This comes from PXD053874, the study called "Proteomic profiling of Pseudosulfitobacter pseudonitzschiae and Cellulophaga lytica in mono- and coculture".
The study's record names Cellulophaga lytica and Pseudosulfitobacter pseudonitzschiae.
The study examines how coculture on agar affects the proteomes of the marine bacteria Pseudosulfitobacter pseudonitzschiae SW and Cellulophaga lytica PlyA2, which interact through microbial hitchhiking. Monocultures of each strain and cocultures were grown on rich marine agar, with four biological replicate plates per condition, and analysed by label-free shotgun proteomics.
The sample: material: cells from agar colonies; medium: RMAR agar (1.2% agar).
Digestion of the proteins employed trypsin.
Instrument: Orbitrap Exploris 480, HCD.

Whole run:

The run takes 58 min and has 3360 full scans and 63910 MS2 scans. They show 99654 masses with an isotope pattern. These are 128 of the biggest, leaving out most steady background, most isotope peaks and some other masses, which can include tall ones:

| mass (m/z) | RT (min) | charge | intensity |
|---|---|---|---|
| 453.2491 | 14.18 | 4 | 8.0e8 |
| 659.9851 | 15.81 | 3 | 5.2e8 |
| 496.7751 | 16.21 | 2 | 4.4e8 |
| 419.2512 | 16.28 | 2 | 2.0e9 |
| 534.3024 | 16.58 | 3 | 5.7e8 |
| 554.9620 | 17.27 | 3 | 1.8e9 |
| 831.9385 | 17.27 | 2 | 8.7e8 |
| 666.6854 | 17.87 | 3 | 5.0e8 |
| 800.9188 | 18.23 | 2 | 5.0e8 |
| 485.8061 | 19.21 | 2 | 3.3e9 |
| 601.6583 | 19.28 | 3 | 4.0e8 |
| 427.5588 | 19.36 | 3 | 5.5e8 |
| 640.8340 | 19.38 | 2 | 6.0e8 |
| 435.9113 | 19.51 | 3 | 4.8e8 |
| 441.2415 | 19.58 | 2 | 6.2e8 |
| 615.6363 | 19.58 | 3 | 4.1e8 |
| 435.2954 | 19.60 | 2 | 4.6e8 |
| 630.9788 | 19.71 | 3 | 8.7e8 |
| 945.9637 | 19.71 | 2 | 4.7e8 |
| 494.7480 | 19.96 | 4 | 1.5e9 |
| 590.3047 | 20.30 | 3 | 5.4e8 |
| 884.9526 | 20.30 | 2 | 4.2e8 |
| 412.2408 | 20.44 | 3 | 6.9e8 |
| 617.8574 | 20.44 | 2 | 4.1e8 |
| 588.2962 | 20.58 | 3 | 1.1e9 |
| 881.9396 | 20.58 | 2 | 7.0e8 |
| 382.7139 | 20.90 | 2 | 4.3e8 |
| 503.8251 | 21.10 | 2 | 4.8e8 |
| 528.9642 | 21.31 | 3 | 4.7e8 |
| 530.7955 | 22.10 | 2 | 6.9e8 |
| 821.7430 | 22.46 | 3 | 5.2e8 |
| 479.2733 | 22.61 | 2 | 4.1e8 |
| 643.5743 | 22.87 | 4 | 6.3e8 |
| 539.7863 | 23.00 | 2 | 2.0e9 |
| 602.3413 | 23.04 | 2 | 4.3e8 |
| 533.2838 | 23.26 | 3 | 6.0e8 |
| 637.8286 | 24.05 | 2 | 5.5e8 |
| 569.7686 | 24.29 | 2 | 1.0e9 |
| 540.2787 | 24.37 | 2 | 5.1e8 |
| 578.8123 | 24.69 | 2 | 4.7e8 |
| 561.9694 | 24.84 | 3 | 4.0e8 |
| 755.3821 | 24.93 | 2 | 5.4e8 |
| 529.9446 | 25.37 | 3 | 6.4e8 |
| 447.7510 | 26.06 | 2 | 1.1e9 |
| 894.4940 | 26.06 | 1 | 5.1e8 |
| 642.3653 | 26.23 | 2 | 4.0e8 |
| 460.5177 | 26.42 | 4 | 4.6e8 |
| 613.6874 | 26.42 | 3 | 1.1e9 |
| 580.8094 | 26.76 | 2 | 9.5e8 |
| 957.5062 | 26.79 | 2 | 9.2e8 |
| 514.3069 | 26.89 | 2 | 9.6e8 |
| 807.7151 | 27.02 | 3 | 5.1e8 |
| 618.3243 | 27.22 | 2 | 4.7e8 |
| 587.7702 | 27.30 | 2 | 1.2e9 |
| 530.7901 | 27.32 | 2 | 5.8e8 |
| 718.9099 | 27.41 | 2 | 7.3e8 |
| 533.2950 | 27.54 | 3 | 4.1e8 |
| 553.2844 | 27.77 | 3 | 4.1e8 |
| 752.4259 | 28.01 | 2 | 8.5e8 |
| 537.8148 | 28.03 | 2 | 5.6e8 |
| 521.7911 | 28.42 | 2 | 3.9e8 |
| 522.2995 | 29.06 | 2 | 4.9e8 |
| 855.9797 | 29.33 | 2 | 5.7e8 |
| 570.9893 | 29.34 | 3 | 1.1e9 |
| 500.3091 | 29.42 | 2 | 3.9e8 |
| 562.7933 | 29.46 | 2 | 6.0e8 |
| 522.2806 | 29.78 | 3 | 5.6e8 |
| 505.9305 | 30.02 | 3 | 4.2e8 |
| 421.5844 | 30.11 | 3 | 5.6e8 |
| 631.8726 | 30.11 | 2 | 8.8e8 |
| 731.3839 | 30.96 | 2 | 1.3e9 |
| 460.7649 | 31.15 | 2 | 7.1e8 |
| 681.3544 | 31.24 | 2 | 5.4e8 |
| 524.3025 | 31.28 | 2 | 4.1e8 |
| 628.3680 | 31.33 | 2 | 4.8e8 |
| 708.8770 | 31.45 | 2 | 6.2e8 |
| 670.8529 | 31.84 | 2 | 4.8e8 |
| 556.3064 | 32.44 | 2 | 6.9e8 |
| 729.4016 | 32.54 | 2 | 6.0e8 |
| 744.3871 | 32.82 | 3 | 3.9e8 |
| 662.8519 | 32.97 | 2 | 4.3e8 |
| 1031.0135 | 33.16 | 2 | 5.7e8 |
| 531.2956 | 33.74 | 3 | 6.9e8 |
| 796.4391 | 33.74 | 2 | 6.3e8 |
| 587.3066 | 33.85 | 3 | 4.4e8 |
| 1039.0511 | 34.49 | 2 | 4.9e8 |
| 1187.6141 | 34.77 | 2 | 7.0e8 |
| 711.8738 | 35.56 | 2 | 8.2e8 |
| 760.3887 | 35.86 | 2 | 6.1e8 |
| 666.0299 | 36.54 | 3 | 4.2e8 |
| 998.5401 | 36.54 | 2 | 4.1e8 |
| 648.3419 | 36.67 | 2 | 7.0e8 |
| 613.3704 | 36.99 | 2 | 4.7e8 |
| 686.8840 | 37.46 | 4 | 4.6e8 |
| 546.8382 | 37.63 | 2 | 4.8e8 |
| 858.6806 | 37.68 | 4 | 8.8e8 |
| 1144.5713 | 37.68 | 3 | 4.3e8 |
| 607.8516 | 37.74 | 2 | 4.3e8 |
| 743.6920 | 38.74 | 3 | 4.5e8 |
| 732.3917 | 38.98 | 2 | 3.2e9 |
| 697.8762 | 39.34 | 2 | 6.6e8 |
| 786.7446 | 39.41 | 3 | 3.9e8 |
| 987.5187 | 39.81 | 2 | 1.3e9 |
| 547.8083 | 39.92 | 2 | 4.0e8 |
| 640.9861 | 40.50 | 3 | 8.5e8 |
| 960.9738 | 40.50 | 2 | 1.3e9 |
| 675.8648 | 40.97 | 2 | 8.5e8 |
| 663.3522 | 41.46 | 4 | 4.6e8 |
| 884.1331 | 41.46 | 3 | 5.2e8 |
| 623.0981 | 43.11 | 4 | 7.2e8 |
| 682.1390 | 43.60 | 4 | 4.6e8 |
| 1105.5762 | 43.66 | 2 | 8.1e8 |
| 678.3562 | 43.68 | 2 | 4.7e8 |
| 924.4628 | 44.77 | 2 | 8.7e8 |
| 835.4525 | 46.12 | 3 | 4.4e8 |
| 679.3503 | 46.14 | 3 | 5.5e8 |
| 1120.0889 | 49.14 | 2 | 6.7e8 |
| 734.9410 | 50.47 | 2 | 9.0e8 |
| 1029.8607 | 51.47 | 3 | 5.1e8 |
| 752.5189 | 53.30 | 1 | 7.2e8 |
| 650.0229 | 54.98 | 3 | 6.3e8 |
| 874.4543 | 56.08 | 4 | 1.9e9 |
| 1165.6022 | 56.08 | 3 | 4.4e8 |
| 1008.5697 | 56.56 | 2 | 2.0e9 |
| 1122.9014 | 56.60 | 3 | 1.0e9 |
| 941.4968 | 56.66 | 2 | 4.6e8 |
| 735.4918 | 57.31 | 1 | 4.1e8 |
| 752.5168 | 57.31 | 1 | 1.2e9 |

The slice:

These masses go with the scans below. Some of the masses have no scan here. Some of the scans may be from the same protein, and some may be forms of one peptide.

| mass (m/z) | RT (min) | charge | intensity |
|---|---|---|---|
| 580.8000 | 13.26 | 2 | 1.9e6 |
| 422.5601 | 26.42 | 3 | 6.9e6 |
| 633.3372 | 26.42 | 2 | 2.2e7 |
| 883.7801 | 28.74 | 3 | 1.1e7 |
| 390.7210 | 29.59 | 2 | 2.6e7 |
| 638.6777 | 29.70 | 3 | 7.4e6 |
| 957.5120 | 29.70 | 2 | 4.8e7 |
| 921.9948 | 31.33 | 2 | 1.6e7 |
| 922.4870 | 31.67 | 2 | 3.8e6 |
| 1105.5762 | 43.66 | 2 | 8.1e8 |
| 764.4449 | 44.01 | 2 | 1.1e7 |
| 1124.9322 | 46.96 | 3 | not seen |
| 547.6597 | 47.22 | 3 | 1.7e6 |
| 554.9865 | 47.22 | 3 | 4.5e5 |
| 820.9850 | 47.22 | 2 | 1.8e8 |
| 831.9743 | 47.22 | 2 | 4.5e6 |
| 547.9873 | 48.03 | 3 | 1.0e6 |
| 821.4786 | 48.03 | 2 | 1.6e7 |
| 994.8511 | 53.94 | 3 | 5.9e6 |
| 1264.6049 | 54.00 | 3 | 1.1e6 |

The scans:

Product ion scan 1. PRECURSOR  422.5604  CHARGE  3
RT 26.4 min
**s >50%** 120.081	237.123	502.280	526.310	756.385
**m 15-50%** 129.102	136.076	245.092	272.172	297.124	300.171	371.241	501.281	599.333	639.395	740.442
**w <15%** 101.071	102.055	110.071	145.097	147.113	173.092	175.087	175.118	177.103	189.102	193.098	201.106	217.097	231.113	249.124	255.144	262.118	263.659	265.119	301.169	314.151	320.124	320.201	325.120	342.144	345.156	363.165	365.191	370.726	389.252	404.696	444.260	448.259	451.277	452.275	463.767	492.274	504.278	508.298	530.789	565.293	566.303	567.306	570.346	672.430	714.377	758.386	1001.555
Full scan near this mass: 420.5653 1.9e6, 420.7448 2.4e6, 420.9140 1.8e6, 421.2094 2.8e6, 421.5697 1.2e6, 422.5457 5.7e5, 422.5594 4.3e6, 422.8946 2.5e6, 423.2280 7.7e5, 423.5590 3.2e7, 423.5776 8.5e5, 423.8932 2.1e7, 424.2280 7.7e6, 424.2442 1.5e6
Candidates, best first:
1. TYGGFTIHTLR - 99%
Peak identities: y1+ at 175.118, y3+ at 389.252, y4+ at 526.310, y4++ at 263.659, y5+ at 639.395, y5++ at 320.201, y6+ at 740.442, y6++ at 370.726, y7++ at 444.260, y9+ at 1001.555, y9++ at 501.281, b2+ at 265.119, y3-H2O+ at 371.241, y4-H2O+ at 508.298, y4-NH3++ at 255.144, y8-H2O++ at 463.767, y9-H2O++ at 492.274, a2+ at 237.123, internal FT-H2O at 231.113, internal FT at 249.124, internal GGF at 262.118, internal GGFT at 363.165, Imm-H at 110.071, Imm-F at 120.081, Imm-Y at 136.076

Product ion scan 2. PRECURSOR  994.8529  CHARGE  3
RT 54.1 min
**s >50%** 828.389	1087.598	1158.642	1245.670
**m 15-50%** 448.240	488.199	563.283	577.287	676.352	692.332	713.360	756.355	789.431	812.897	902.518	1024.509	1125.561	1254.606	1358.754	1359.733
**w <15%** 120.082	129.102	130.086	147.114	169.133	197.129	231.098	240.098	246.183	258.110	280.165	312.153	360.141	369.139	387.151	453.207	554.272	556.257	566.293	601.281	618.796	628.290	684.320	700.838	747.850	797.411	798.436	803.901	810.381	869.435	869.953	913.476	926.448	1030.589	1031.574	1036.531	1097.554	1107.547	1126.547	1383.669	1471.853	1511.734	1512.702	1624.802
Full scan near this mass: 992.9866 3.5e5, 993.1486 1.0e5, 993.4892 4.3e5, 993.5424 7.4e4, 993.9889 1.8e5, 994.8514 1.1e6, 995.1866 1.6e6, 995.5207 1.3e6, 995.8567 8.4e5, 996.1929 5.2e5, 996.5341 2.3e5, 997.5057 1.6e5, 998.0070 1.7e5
Candidates, best first:
1. THSQPM(ox)TPLSMRQLLLISAIDDNGSLK - 45%
2. THSQPMTPLSM(ox)RQLLLISAIDDNGSLK - 15%
The doubt is over which residue is modified.
Peak identities for the first candidate: y1+ at 147.114, y12+ at 1245.670, y13+ at 1358.754, y14+ at 1471.853, b12+ at 1383.669, b12++ at 692.332, b13+ at 1511.734, b13++ at 756.355, b14+ at 1624.802, b14++ at 812.897, b15++ at 869.435, y1-H2O+ at 129.102, y1-NH3+ at 130.086, b13-NH3++ at 747.850, b14-H2O++ at 803.901

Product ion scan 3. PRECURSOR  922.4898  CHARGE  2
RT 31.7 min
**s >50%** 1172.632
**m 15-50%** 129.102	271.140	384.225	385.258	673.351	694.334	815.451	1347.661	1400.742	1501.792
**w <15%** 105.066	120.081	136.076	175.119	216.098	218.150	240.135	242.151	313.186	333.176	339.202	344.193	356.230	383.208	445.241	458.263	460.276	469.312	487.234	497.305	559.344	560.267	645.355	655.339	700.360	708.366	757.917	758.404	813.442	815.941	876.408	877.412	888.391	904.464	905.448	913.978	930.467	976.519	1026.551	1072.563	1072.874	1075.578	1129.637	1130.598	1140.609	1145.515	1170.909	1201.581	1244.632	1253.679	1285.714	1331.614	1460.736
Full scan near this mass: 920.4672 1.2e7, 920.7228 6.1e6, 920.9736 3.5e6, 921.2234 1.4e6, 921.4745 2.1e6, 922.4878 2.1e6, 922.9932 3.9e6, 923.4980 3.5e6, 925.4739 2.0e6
Candidates, best first:
1. IGAAAIC[+71.0371]N[+0.9840]GGGGASAIVLEK - 45%
Peak identities: y14+ at 1347.661, y15+ at 1460.736, b3+ at 242.151, b4+ at 313.186, b5+ at 384.225, b6+ at 497.305, y1-H2O+ at 129.102, a5+ at 356.230, a6+ at 469.312, precursor-NH3++ at 913.978

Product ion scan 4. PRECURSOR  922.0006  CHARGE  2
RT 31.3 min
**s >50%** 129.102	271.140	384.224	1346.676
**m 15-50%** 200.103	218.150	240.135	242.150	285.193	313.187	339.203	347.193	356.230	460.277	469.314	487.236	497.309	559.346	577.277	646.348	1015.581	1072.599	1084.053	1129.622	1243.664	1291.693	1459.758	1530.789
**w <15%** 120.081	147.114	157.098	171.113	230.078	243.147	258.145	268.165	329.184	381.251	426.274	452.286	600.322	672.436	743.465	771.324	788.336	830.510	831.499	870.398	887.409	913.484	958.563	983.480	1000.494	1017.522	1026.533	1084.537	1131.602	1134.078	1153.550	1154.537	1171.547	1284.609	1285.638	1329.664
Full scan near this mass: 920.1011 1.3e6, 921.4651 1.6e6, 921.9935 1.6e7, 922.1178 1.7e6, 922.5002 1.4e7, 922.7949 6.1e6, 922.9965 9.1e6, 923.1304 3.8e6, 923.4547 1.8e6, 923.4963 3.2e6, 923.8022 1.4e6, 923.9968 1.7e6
Candidates, best first:
1. IGAAAIC[+71.0371]NGGGGASAIVLEK - 85%
Peak identities: y1+ at 147.114, y6+ at 672.436, y14+ at 1346.676, y15+ at 1459.758, y16+ at 1530.789, b2+ at 171.113, b3+ at 242.150, b4+ at 313.187, b5+ at 384.224, b6+ at 497.309, b14+ at 1171.547, y1-H2O+ at 129.102, y2-H2O+ at 258.145, b14-H2O+ at 1153.550, b14-NH3+ at 1154.537, a4+ at 285.193, a5+ at 356.230, a6+ at 469.314, precursor-NH3++ at 913.484, internal GAA at 200.103, internal GAAA at 271.140

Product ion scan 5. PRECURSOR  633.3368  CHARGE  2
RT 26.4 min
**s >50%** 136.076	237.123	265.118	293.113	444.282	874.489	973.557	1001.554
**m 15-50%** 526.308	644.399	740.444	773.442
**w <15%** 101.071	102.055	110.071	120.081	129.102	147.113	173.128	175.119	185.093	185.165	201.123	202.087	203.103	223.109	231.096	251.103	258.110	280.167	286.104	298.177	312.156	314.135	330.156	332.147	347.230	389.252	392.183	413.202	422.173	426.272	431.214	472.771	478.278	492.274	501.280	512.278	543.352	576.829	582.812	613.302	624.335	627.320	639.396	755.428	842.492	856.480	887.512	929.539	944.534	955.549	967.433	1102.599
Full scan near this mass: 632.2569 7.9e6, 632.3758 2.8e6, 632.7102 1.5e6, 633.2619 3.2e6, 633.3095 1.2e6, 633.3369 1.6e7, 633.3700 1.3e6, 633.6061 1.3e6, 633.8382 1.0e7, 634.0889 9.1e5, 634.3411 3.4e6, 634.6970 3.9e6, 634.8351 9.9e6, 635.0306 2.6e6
Same neutral mass as scan 1, in a different charge state and at about the same time. The peaks in common include scan 1's b2+, y1+, y3+, y4+, y5+, y6+, y9+ and y9++.
Candidates, best first:
1. TYGGFTIHTLR - 99%
Peak identities: y1+ at 175.119, y3+ at 389.252, y4+ at 526.308, y5+ at 639.396, y6+ at 740.444, y7+ at 887.512, y8+ at 944.534, y8++ at 472.771, y9+ at 1001.554, y9++ at 501.280, y10++ at 582.812, b2+ at 265.118, y9-H2O++ at 492.274, a2+ at 237.123, precursor-H2O++ at 624.335, Imm-H at 110.071, Imm-F at 120.081, Imm-Y at 136.076

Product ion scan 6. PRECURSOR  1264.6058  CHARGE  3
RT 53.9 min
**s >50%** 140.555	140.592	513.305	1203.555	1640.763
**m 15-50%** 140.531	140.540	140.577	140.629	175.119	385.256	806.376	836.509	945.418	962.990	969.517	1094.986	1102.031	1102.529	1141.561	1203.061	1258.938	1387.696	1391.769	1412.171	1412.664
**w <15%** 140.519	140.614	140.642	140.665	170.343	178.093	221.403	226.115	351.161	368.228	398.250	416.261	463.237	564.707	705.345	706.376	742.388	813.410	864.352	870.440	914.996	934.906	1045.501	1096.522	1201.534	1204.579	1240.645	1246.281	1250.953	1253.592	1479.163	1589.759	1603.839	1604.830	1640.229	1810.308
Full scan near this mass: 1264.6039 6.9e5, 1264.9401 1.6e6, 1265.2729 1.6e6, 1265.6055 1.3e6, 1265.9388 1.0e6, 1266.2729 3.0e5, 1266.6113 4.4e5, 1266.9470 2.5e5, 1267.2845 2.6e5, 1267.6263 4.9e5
Candidates, best first: unassigned

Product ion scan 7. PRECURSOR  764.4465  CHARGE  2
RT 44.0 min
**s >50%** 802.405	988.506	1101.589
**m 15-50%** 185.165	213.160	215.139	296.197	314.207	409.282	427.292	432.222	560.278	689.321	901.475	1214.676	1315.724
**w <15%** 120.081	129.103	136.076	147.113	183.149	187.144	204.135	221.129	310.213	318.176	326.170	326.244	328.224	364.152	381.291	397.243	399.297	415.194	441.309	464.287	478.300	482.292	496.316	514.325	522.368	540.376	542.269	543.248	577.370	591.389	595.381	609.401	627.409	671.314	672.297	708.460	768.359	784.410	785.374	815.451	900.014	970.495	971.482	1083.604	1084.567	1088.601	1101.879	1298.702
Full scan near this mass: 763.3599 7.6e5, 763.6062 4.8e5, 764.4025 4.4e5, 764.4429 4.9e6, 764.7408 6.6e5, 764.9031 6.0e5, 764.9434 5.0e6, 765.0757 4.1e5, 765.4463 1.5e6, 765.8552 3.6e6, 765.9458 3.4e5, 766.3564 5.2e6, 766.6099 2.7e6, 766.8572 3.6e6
Candidates, best first:
1. VITLLSVLEQNNGK - 99%
Peak identities: y1+ at 147.113, y2+ at 204.135, y3+ at 318.176, y4+ at 432.222, y5+ at 560.278, y6+ at 689.321, y7+ at 802.405, y8+ at 901.475, y9+ at 988.506, y10+ at 1101.589, y11+ at 1214.676, y12+ at 1315.724, b2+ at 213.160, b3+ at 314.207, b4+ at 427.292, b5+ at 540.376, b6+ at 627.409, y1-H2O+ at 129.103, y4-NH3+ at 415.194, y5-NH3+ at 543.248, y6-H2O+ at 671.314, y6-NH3+ at 672.297, y7-NH3+ at 785.374, y9-H2O+ at 970.495, y9-NH3+ at 971.482, y10-NH3+ at 1084.567, y12-NH3+ at 1298.702, b3-H2O+ at 296.197, b4-H2O+ at 409.282, b5-H2O+ at 522.368, b6-H2O+ at 609.401, b7-H2O+ at 708.460, a2+ at 185.165, a4+ at 399.297, internal IT-CO at 187.144, internal IT at 215.139, internal ITL-H2O at 310.213, internal ITL at 328.224, internal ITLL at 441.309

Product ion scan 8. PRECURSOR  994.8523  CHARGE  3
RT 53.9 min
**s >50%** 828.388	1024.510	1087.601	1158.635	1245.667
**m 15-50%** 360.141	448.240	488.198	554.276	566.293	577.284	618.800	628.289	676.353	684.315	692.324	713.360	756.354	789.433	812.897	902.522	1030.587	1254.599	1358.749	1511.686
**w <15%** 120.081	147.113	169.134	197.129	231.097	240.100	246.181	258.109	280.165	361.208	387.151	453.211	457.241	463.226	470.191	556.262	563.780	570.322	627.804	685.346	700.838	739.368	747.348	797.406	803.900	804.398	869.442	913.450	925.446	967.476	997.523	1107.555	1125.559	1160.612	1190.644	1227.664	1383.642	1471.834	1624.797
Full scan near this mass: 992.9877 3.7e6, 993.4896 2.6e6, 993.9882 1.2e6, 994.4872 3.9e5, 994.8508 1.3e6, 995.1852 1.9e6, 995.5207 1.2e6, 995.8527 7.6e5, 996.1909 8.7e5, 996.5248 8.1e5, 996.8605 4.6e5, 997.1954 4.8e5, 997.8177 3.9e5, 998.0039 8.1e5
Candidates, best first:
1. THSQPM(ox)TPLSMRQLLLISAIDDNGSLK - 45%
2. THSQPMTPLSM(ox)RQLLLISAIDDNGSLK - 10%
The doubt is over which residue is modified.
Peak identities for the first candidate: y1+ at 147.113, y12+ at 1245.667, y13+ at 1358.749, y14+ at 1471.834, b12+ at 1383.642, b12++ at 692.324, b13+ at 1511.686, b13++ at 756.354, b14+ at 1624.797, b14++ at 812.897, b15++ at 869.442, y12-H2O+ at 1227.664, b13-H2O++ at 747.348, b14-H2O++ at 803.900, b14-NH3++ at 804.398

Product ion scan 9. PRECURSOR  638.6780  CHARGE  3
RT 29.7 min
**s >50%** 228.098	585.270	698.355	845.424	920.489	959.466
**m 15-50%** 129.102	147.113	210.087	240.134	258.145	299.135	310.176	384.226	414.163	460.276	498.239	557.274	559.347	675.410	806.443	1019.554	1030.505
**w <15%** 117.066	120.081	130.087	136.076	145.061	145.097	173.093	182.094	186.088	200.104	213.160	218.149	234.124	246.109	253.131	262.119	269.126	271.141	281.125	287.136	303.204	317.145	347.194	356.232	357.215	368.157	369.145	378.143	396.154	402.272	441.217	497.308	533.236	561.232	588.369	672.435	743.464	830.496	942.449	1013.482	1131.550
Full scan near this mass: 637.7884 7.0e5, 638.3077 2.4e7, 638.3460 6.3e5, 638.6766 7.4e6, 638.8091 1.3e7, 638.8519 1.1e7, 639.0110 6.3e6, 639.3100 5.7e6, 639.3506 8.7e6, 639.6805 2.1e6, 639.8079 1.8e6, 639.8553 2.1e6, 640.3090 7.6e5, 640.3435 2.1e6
Relative to scan 4, this peptide measures about 71.03 Da heavier. Shared peaks include scan 4's b5+ and b6+. Shifted by that mass: that scan's y6+ to 743.464 (y7+ here).
Candidates, best first:
1. IGAAAIC[+71.0371]NGGGGASAIVLEKA - 90%
Peak identities: y2+ at 218.149, y3+ at 347.194, y4+ at 460.276, y5+ at 559.347, y6+ at 672.435, y7+ at 743.464, y8+ at 830.496, b5+ at 384.226, b6+ at 497.308, b12+ at 1013.482, a5+ at 356.232
Likely interfering peptide: GSTANFISGMYK [z=2] - b2+ at 145.061, y1+ at 147.113, b3+ at 246.109, y2+ at 310.176, b4+ at 317.145, y3+ at 441.217, y4+ at 498.239, y5+ at 585.270, y6+ at 698.355, y7+ at 845.424, y8+ at 959.466, y9+ at 1030.505, y10+ at 1131.550

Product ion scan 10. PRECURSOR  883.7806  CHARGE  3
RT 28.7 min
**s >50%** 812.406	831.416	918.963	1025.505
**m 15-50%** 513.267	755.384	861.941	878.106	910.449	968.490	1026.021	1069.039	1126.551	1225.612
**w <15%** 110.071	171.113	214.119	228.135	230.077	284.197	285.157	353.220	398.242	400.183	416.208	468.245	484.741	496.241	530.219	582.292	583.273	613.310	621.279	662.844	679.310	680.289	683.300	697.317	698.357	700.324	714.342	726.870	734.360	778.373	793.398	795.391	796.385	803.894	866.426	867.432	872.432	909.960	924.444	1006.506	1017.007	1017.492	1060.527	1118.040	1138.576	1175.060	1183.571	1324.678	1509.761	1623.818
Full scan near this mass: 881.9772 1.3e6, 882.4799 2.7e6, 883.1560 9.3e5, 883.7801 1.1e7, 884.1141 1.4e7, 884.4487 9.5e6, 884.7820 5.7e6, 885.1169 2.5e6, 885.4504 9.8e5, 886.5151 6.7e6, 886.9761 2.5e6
Candidates, best first:
1. LGLNDSNVNVNGGAVSLGHPLGC[+71.0371]SGAR - 90%
Peak identities: y6+ at 621.279, y7+ at 734.360, y8+ at 831.416, y8++ at 416.208, y9++ at 484.741, y10+ at 1025.505, y11+ at 1138.576, y12+ at 1225.612, y12++ at 613.310, y13+ at 1324.678, y13++ at 662.844, y14++ at 698.357, y15++ at 726.870, y16+ at 1509.761, y16++ at 755.384, y17+ at 1623.818, y17++ at 812.406, y18++ at 861.941, y19++ at 918.963, y22++ at 1069.039, y23++ at 1126.551, y24++ at 1183.571, b2+ at 171.113, b3+ at 284.197, b4+ at 398.242, b5+ at 513.267, b7+ at 714.342, b19++ at 909.960, y17-NH3++ at 803.894, y19-NH3++ at 910.449, y21-NH3++ at 1017.007, y22-NH3++ at 1060.527, y23-NH3++ at 1118.040, y24-NH3++ at 1175.060, b5-NH3+ at 496.241, b6-H2O+ at 582.292, b6-NH3+ at 583.273, b7-NH3+ at 697.317, b8-NH3+ at 796.385, b21-NH3++ at 1006.506, precursor-NH3+++ at 878.106, internal NV at 214.119, internal LN at 228.135, internal ND at 230.077, internal GLN at 285.157, internal GLND at 400.183, Imm-H at 110.071

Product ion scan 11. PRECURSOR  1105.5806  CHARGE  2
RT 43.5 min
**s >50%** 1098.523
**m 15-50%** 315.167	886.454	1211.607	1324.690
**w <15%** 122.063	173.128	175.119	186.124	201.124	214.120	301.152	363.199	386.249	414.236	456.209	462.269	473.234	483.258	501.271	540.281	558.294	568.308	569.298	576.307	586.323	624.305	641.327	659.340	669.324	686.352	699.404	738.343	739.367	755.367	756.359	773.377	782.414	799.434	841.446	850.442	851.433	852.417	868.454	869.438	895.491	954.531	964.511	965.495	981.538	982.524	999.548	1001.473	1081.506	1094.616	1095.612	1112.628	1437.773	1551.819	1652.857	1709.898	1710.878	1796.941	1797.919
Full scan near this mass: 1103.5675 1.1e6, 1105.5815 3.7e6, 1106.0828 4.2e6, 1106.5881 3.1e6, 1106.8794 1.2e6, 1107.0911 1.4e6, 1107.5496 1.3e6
Candidates, best first: no peptide assigned

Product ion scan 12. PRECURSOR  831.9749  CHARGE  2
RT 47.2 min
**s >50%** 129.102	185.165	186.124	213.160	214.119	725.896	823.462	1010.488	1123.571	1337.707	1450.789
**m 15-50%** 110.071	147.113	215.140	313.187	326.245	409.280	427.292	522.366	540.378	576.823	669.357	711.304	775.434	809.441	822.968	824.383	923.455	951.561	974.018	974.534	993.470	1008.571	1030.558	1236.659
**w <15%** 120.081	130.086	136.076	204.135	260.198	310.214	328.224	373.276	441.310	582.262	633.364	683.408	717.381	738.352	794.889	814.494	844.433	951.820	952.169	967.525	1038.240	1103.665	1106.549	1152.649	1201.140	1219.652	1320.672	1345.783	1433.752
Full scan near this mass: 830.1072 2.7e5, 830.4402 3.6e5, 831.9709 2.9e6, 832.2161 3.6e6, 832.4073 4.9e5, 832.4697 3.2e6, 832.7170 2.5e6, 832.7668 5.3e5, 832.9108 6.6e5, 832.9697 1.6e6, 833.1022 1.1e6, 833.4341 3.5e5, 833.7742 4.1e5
Relative to scan 7, this peptide measures about 135.06 Da heavier. Shared peaks include that scan's y1+ and y2+. Moved by the same mass: that scan's y6+ to 824.383 (y7+ here), y9+ to 1123.571 (y10+ here), y10+ to 1236.659 (y11+ here), y12+ to 1450.789 (y13+ here).
Candidates, best first:
1. IVITLLSVLEQNNGK, carrying a sodium ion in place of a proton (+21.982 Da) at an undetermined site - 90%
Peak identities: y1+ at 147.113, y2+ at 204.135, y6+ at 711.304, y7+ at 824.383, y8+ at 923.455, y9+ at 1010.488, y10+ at 1123.571, y11+ at 1236.659, y12+ at 1337.707, y12++ at 669.357, y13+ at 1450.789, y13++ at 725.896, y14++ at 775.434, b2+ at 213.160, b3+ at 326.245, b4+ at 427.292, b5+ at 540.378, b10+ at 1103.665, b12+ at 1345.783, y1-H2O+ at 129.102, y1-NH3+ at 130.086, y2-H2O+ at 186.124, y9-NH3+ at 993.470, y10-NH3+ at 1106.549, y12-NH3+ at 1320.672, y13-NH3+ at 1433.752, y13-NH3++ at 717.381, b4-H2O+ at 409.280, b5-H2O+ at 522.366, a2+ at 185.165, precursor-H2O++ at 822.968, precursor-NH3++ at 823.462, internal IT at 215.140, internal ITL-H2O at 310.214, internal ITL at 328.224, internal ITLL at 441.310

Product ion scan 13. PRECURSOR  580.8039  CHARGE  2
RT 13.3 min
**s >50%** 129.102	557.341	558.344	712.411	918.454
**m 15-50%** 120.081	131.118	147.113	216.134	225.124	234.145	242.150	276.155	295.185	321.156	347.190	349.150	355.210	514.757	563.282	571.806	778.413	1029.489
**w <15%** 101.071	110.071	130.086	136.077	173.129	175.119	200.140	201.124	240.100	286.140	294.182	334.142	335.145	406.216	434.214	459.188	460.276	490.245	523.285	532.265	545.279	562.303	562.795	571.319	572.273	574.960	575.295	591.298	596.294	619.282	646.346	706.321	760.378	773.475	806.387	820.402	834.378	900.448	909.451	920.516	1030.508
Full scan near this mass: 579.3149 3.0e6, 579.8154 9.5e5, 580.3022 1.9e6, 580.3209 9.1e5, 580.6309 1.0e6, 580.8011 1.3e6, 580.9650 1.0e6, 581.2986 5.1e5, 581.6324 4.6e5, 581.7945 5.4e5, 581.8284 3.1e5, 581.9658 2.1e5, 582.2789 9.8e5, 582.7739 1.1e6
Candidates, best first: no reliable match
A peptide near this m/z would explain some peaks: RFGEESQKTQIAMSK [z=3] - y1+ at 147.113, y2+ at 234.145, b4+ at 490.245, b5+ at 619.282, b6+ at 706.321, y7+ at 778.413, b7+ at 834.378

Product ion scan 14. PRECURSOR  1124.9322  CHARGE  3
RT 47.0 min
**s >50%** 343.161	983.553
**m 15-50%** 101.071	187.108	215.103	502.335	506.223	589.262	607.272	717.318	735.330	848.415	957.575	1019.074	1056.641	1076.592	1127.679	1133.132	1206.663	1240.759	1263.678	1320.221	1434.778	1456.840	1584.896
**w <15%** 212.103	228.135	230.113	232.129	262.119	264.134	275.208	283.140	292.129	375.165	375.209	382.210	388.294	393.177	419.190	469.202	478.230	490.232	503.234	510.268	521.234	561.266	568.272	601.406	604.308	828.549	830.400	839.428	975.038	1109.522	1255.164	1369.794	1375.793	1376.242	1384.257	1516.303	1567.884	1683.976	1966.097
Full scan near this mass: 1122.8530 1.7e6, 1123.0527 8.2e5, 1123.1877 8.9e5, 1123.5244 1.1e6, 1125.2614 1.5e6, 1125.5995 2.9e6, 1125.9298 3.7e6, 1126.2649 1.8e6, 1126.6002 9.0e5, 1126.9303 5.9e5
Candidates, best first: unassigned

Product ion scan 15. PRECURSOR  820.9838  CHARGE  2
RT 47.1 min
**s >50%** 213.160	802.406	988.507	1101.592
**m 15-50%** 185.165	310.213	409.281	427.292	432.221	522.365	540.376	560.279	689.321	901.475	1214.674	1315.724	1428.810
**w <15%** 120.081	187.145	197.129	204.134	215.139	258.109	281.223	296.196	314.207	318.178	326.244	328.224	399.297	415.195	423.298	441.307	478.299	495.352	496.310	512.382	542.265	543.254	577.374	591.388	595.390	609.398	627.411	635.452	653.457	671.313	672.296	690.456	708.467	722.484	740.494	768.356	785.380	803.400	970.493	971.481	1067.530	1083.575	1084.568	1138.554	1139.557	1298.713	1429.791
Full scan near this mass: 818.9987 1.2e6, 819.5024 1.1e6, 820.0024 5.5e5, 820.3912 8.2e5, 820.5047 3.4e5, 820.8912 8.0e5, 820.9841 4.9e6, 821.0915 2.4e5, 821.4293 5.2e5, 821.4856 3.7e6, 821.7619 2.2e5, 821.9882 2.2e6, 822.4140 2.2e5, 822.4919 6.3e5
Relative to scan 12, this peptide measures about 21.98 Da lighter. Recurring here: scan 12's b2+, b3+, b4+, b5+ and y2+. Shifted by that mass: scan 12's y6+ to 689.321, y7+ to 802.406, y8+ to 901.475, y9+ to 988.507, y10+ to 1101.592.
Candidates, best first:
1. IVITLLSVLEQNNGK - 99%
Peak identities: y2+ at 204.134, y3+ at 318.178, y4+ at 432.221, y5+ at 560.279, y6+ at 689.321, y7+ at 802.406, y8+ at 901.475, y9+ at 988.507, y10+ at 1101.592, y11+ at 1214.674, y12+ at 1315.724, y13+ at 1428.810, b2+ at 213.160, b3+ at 326.244, b4+ at 427.292, b5+ at 540.376, b6+ at 653.457, b7+ at 740.494, y4-NH3+ at 415.195, y5-NH3+ at 543.254, y6-H2O+ at 671.313, y6-NH3+ at 672.296, y7-NH3+ at 785.380, y9-H2O+ at 970.493, y9-NH3+ at 971.481, y10-H2O+ at 1083.575, y10-NH3+ at 1084.568, b4-H2O+ at 409.281, b5-H2O+ at 522.365, b6-H2O+ at 635.452, b7-H2O+ at 722.484, a2+ at 185.165, a4+ at 399.297, a5+ at 512.382, internal IT-CO at 187.145, internal IT-H2O at 197.129, internal IT at 215.139, internal EQ at 258.109, internal VIT-H2O at 296.196, internal ITL-H2O at 310.213, internal VIT at 314.207, internal ITL at 328.224, internal ITLL at 441.307

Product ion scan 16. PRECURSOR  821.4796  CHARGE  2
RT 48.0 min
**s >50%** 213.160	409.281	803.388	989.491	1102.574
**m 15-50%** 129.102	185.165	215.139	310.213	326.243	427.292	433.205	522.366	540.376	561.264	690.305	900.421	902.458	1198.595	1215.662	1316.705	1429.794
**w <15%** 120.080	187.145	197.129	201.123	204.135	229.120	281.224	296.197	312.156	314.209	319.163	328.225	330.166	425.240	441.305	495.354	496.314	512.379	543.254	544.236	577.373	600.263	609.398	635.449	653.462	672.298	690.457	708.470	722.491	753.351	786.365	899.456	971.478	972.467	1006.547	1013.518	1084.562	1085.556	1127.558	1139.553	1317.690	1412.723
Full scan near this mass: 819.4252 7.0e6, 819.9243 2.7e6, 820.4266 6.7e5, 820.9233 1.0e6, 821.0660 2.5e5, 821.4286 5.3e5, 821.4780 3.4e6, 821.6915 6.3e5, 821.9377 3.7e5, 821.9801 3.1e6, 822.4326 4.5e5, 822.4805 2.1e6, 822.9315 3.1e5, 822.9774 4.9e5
Against scan 15, the neutral mass is about 0.99 Da heavier. The peaks in common include scan 15's b2+, b3+, b4+, b5+, b6+ and y2+. Shifted by that mass: scan 15's y3+ to 319.163, y4+ to 433.205, y5+ to 561.264, y6+ to 690.305, y7+ to 803.388.
Candidates, best first:
1. IVITLLSVLEQNN(deam)GK - 98%
Peak identities: y2+ at 204.135, y3+ at 319.163, y4+ at 433.205, y5+ at 561.264, y6+ at 690.305, y7+ at 803.388, y8+ at 902.458, y9+ at 989.491, y10+ at 1102.574, y11+ at 1215.662, y12+ at 1316.705, y13+ at 1429.794, b2+ at 213.160, b3+ at 326.243, b4+ at 427.292, b5+ at 540.376, b6+ at 653.462, y1-H2O+ at 129.102, y5-NH3+ at 544.236, y6-H2O+ at 672.298, y7-NH3+ at 786.365, y9-H2O+ at 971.478, y9-NH3+ at 972.467, y10-H2O+ at 1084.562, y10-NH3+ at 1085.556, b4-H2O+ at 409.281, b5-H2O+ at 522.366, b6-H2O+ at 635.449, a2+ at 185.165, a5+ at 512.379, internal IT-CO at 187.145, internal IT-H2O at 197.129, internal LS at 201.123, internal IT at 215.139, internal VIT-H2O at 296.197, internal ITL-H2O at 310.213, internal VIT at 314.209, internal ITL at 328.225, internal ITLL at 441.305

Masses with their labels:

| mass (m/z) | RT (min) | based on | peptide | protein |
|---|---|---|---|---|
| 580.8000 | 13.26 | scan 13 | unknown | - |
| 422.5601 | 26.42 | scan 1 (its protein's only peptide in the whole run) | TYGGFTIHTLR | DUF2314 domain-containing protein (F0RGR4) (rests on one peptide) |
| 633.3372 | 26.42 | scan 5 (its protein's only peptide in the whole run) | TYGGFTIHTLR | DUF2314 domain-containing protein (F0RGR4) (rests on one peptide) |
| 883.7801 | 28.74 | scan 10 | LGLNDSNVNVNGGAVSLGHPLGC[+71.0371]SGAR | acetyl-CoA C-acetyltransferase (F0RHG8) |
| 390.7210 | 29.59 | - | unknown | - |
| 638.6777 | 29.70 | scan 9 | IGAAAIC[+71.0371]NGGGGASAIVLEKA | acetyl-CoA C-acetyltransferase (F0RHG8) |
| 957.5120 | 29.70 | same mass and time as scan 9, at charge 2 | IGAAAIC[+71.0371]NGGGGASAIVLEKA | acetyl-CoA C-acetyltransferase (F0RHG8) |
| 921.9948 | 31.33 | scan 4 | IGAAAIC[+71.0371]NGGGGASAIVLEK | acetyl-CoA C-acetyltransferase (F0RHG8) |
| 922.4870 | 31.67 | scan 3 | IGAAAIC[+71.0371]N[+0.9840]GGGGASAIVLEK (only a guess) | acetyl-CoA C-acetyltransferase (F0RHG8), if the peptide is right |
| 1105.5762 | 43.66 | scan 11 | unknown | - |
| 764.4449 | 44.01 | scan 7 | VITLLSVLEQNNGK | acetyl-CoA C-acetyltransferase (F0RHG8) |
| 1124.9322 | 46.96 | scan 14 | unknown | - |
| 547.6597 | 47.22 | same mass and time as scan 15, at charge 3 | IVITLLSVLEQNNGK | acetyl-CoA C-acetyltransferase (F0RHG8) |
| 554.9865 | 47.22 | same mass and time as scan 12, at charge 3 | IVITLLSVLEQNNGK with a sodium ion in place of a proton (+21.982 Da); the site is not settled | acetyl-CoA C-acetyltransferase (F0RHG8) |
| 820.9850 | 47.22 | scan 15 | IVITLLSVLEQNNGK | acetyl-CoA C-acetyltransferase (F0RHG8) |
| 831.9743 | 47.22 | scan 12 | IVITLLSVLEQNNGK + a sodium ion in place of a proton (+21.982 Da) (site open) | acetyl-CoA C-acetyltransferase (F0RHG8) |
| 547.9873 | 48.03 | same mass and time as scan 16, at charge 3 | IVITLLSVLEQNN(deam)GK | acetyl-CoA C-acetyltransferase (F0RHG8) |
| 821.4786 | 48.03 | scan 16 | IVITLLSVLEQNN(deam)GK | acetyl-CoA C-acetyltransferase (F0RHG8) |
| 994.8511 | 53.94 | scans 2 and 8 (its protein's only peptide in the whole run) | THSQPM(ox)TPLSMRQLLLISAIDDNGSLK (only a guess) | LysR family transcriptional regulator (A0A073JC27), if the peptide is right (rests on one peptide) |
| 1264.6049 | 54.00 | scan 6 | unknown | - |

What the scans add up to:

- Scans 4, 7, 9, 10, 12, 15 and 16: 5 peptides of acetyl-CoA C-acetyltransferase (Celly_2417, F0RHG8). These scans cover residues 329-391 of its 391 residues. Scan 3 may belong here too.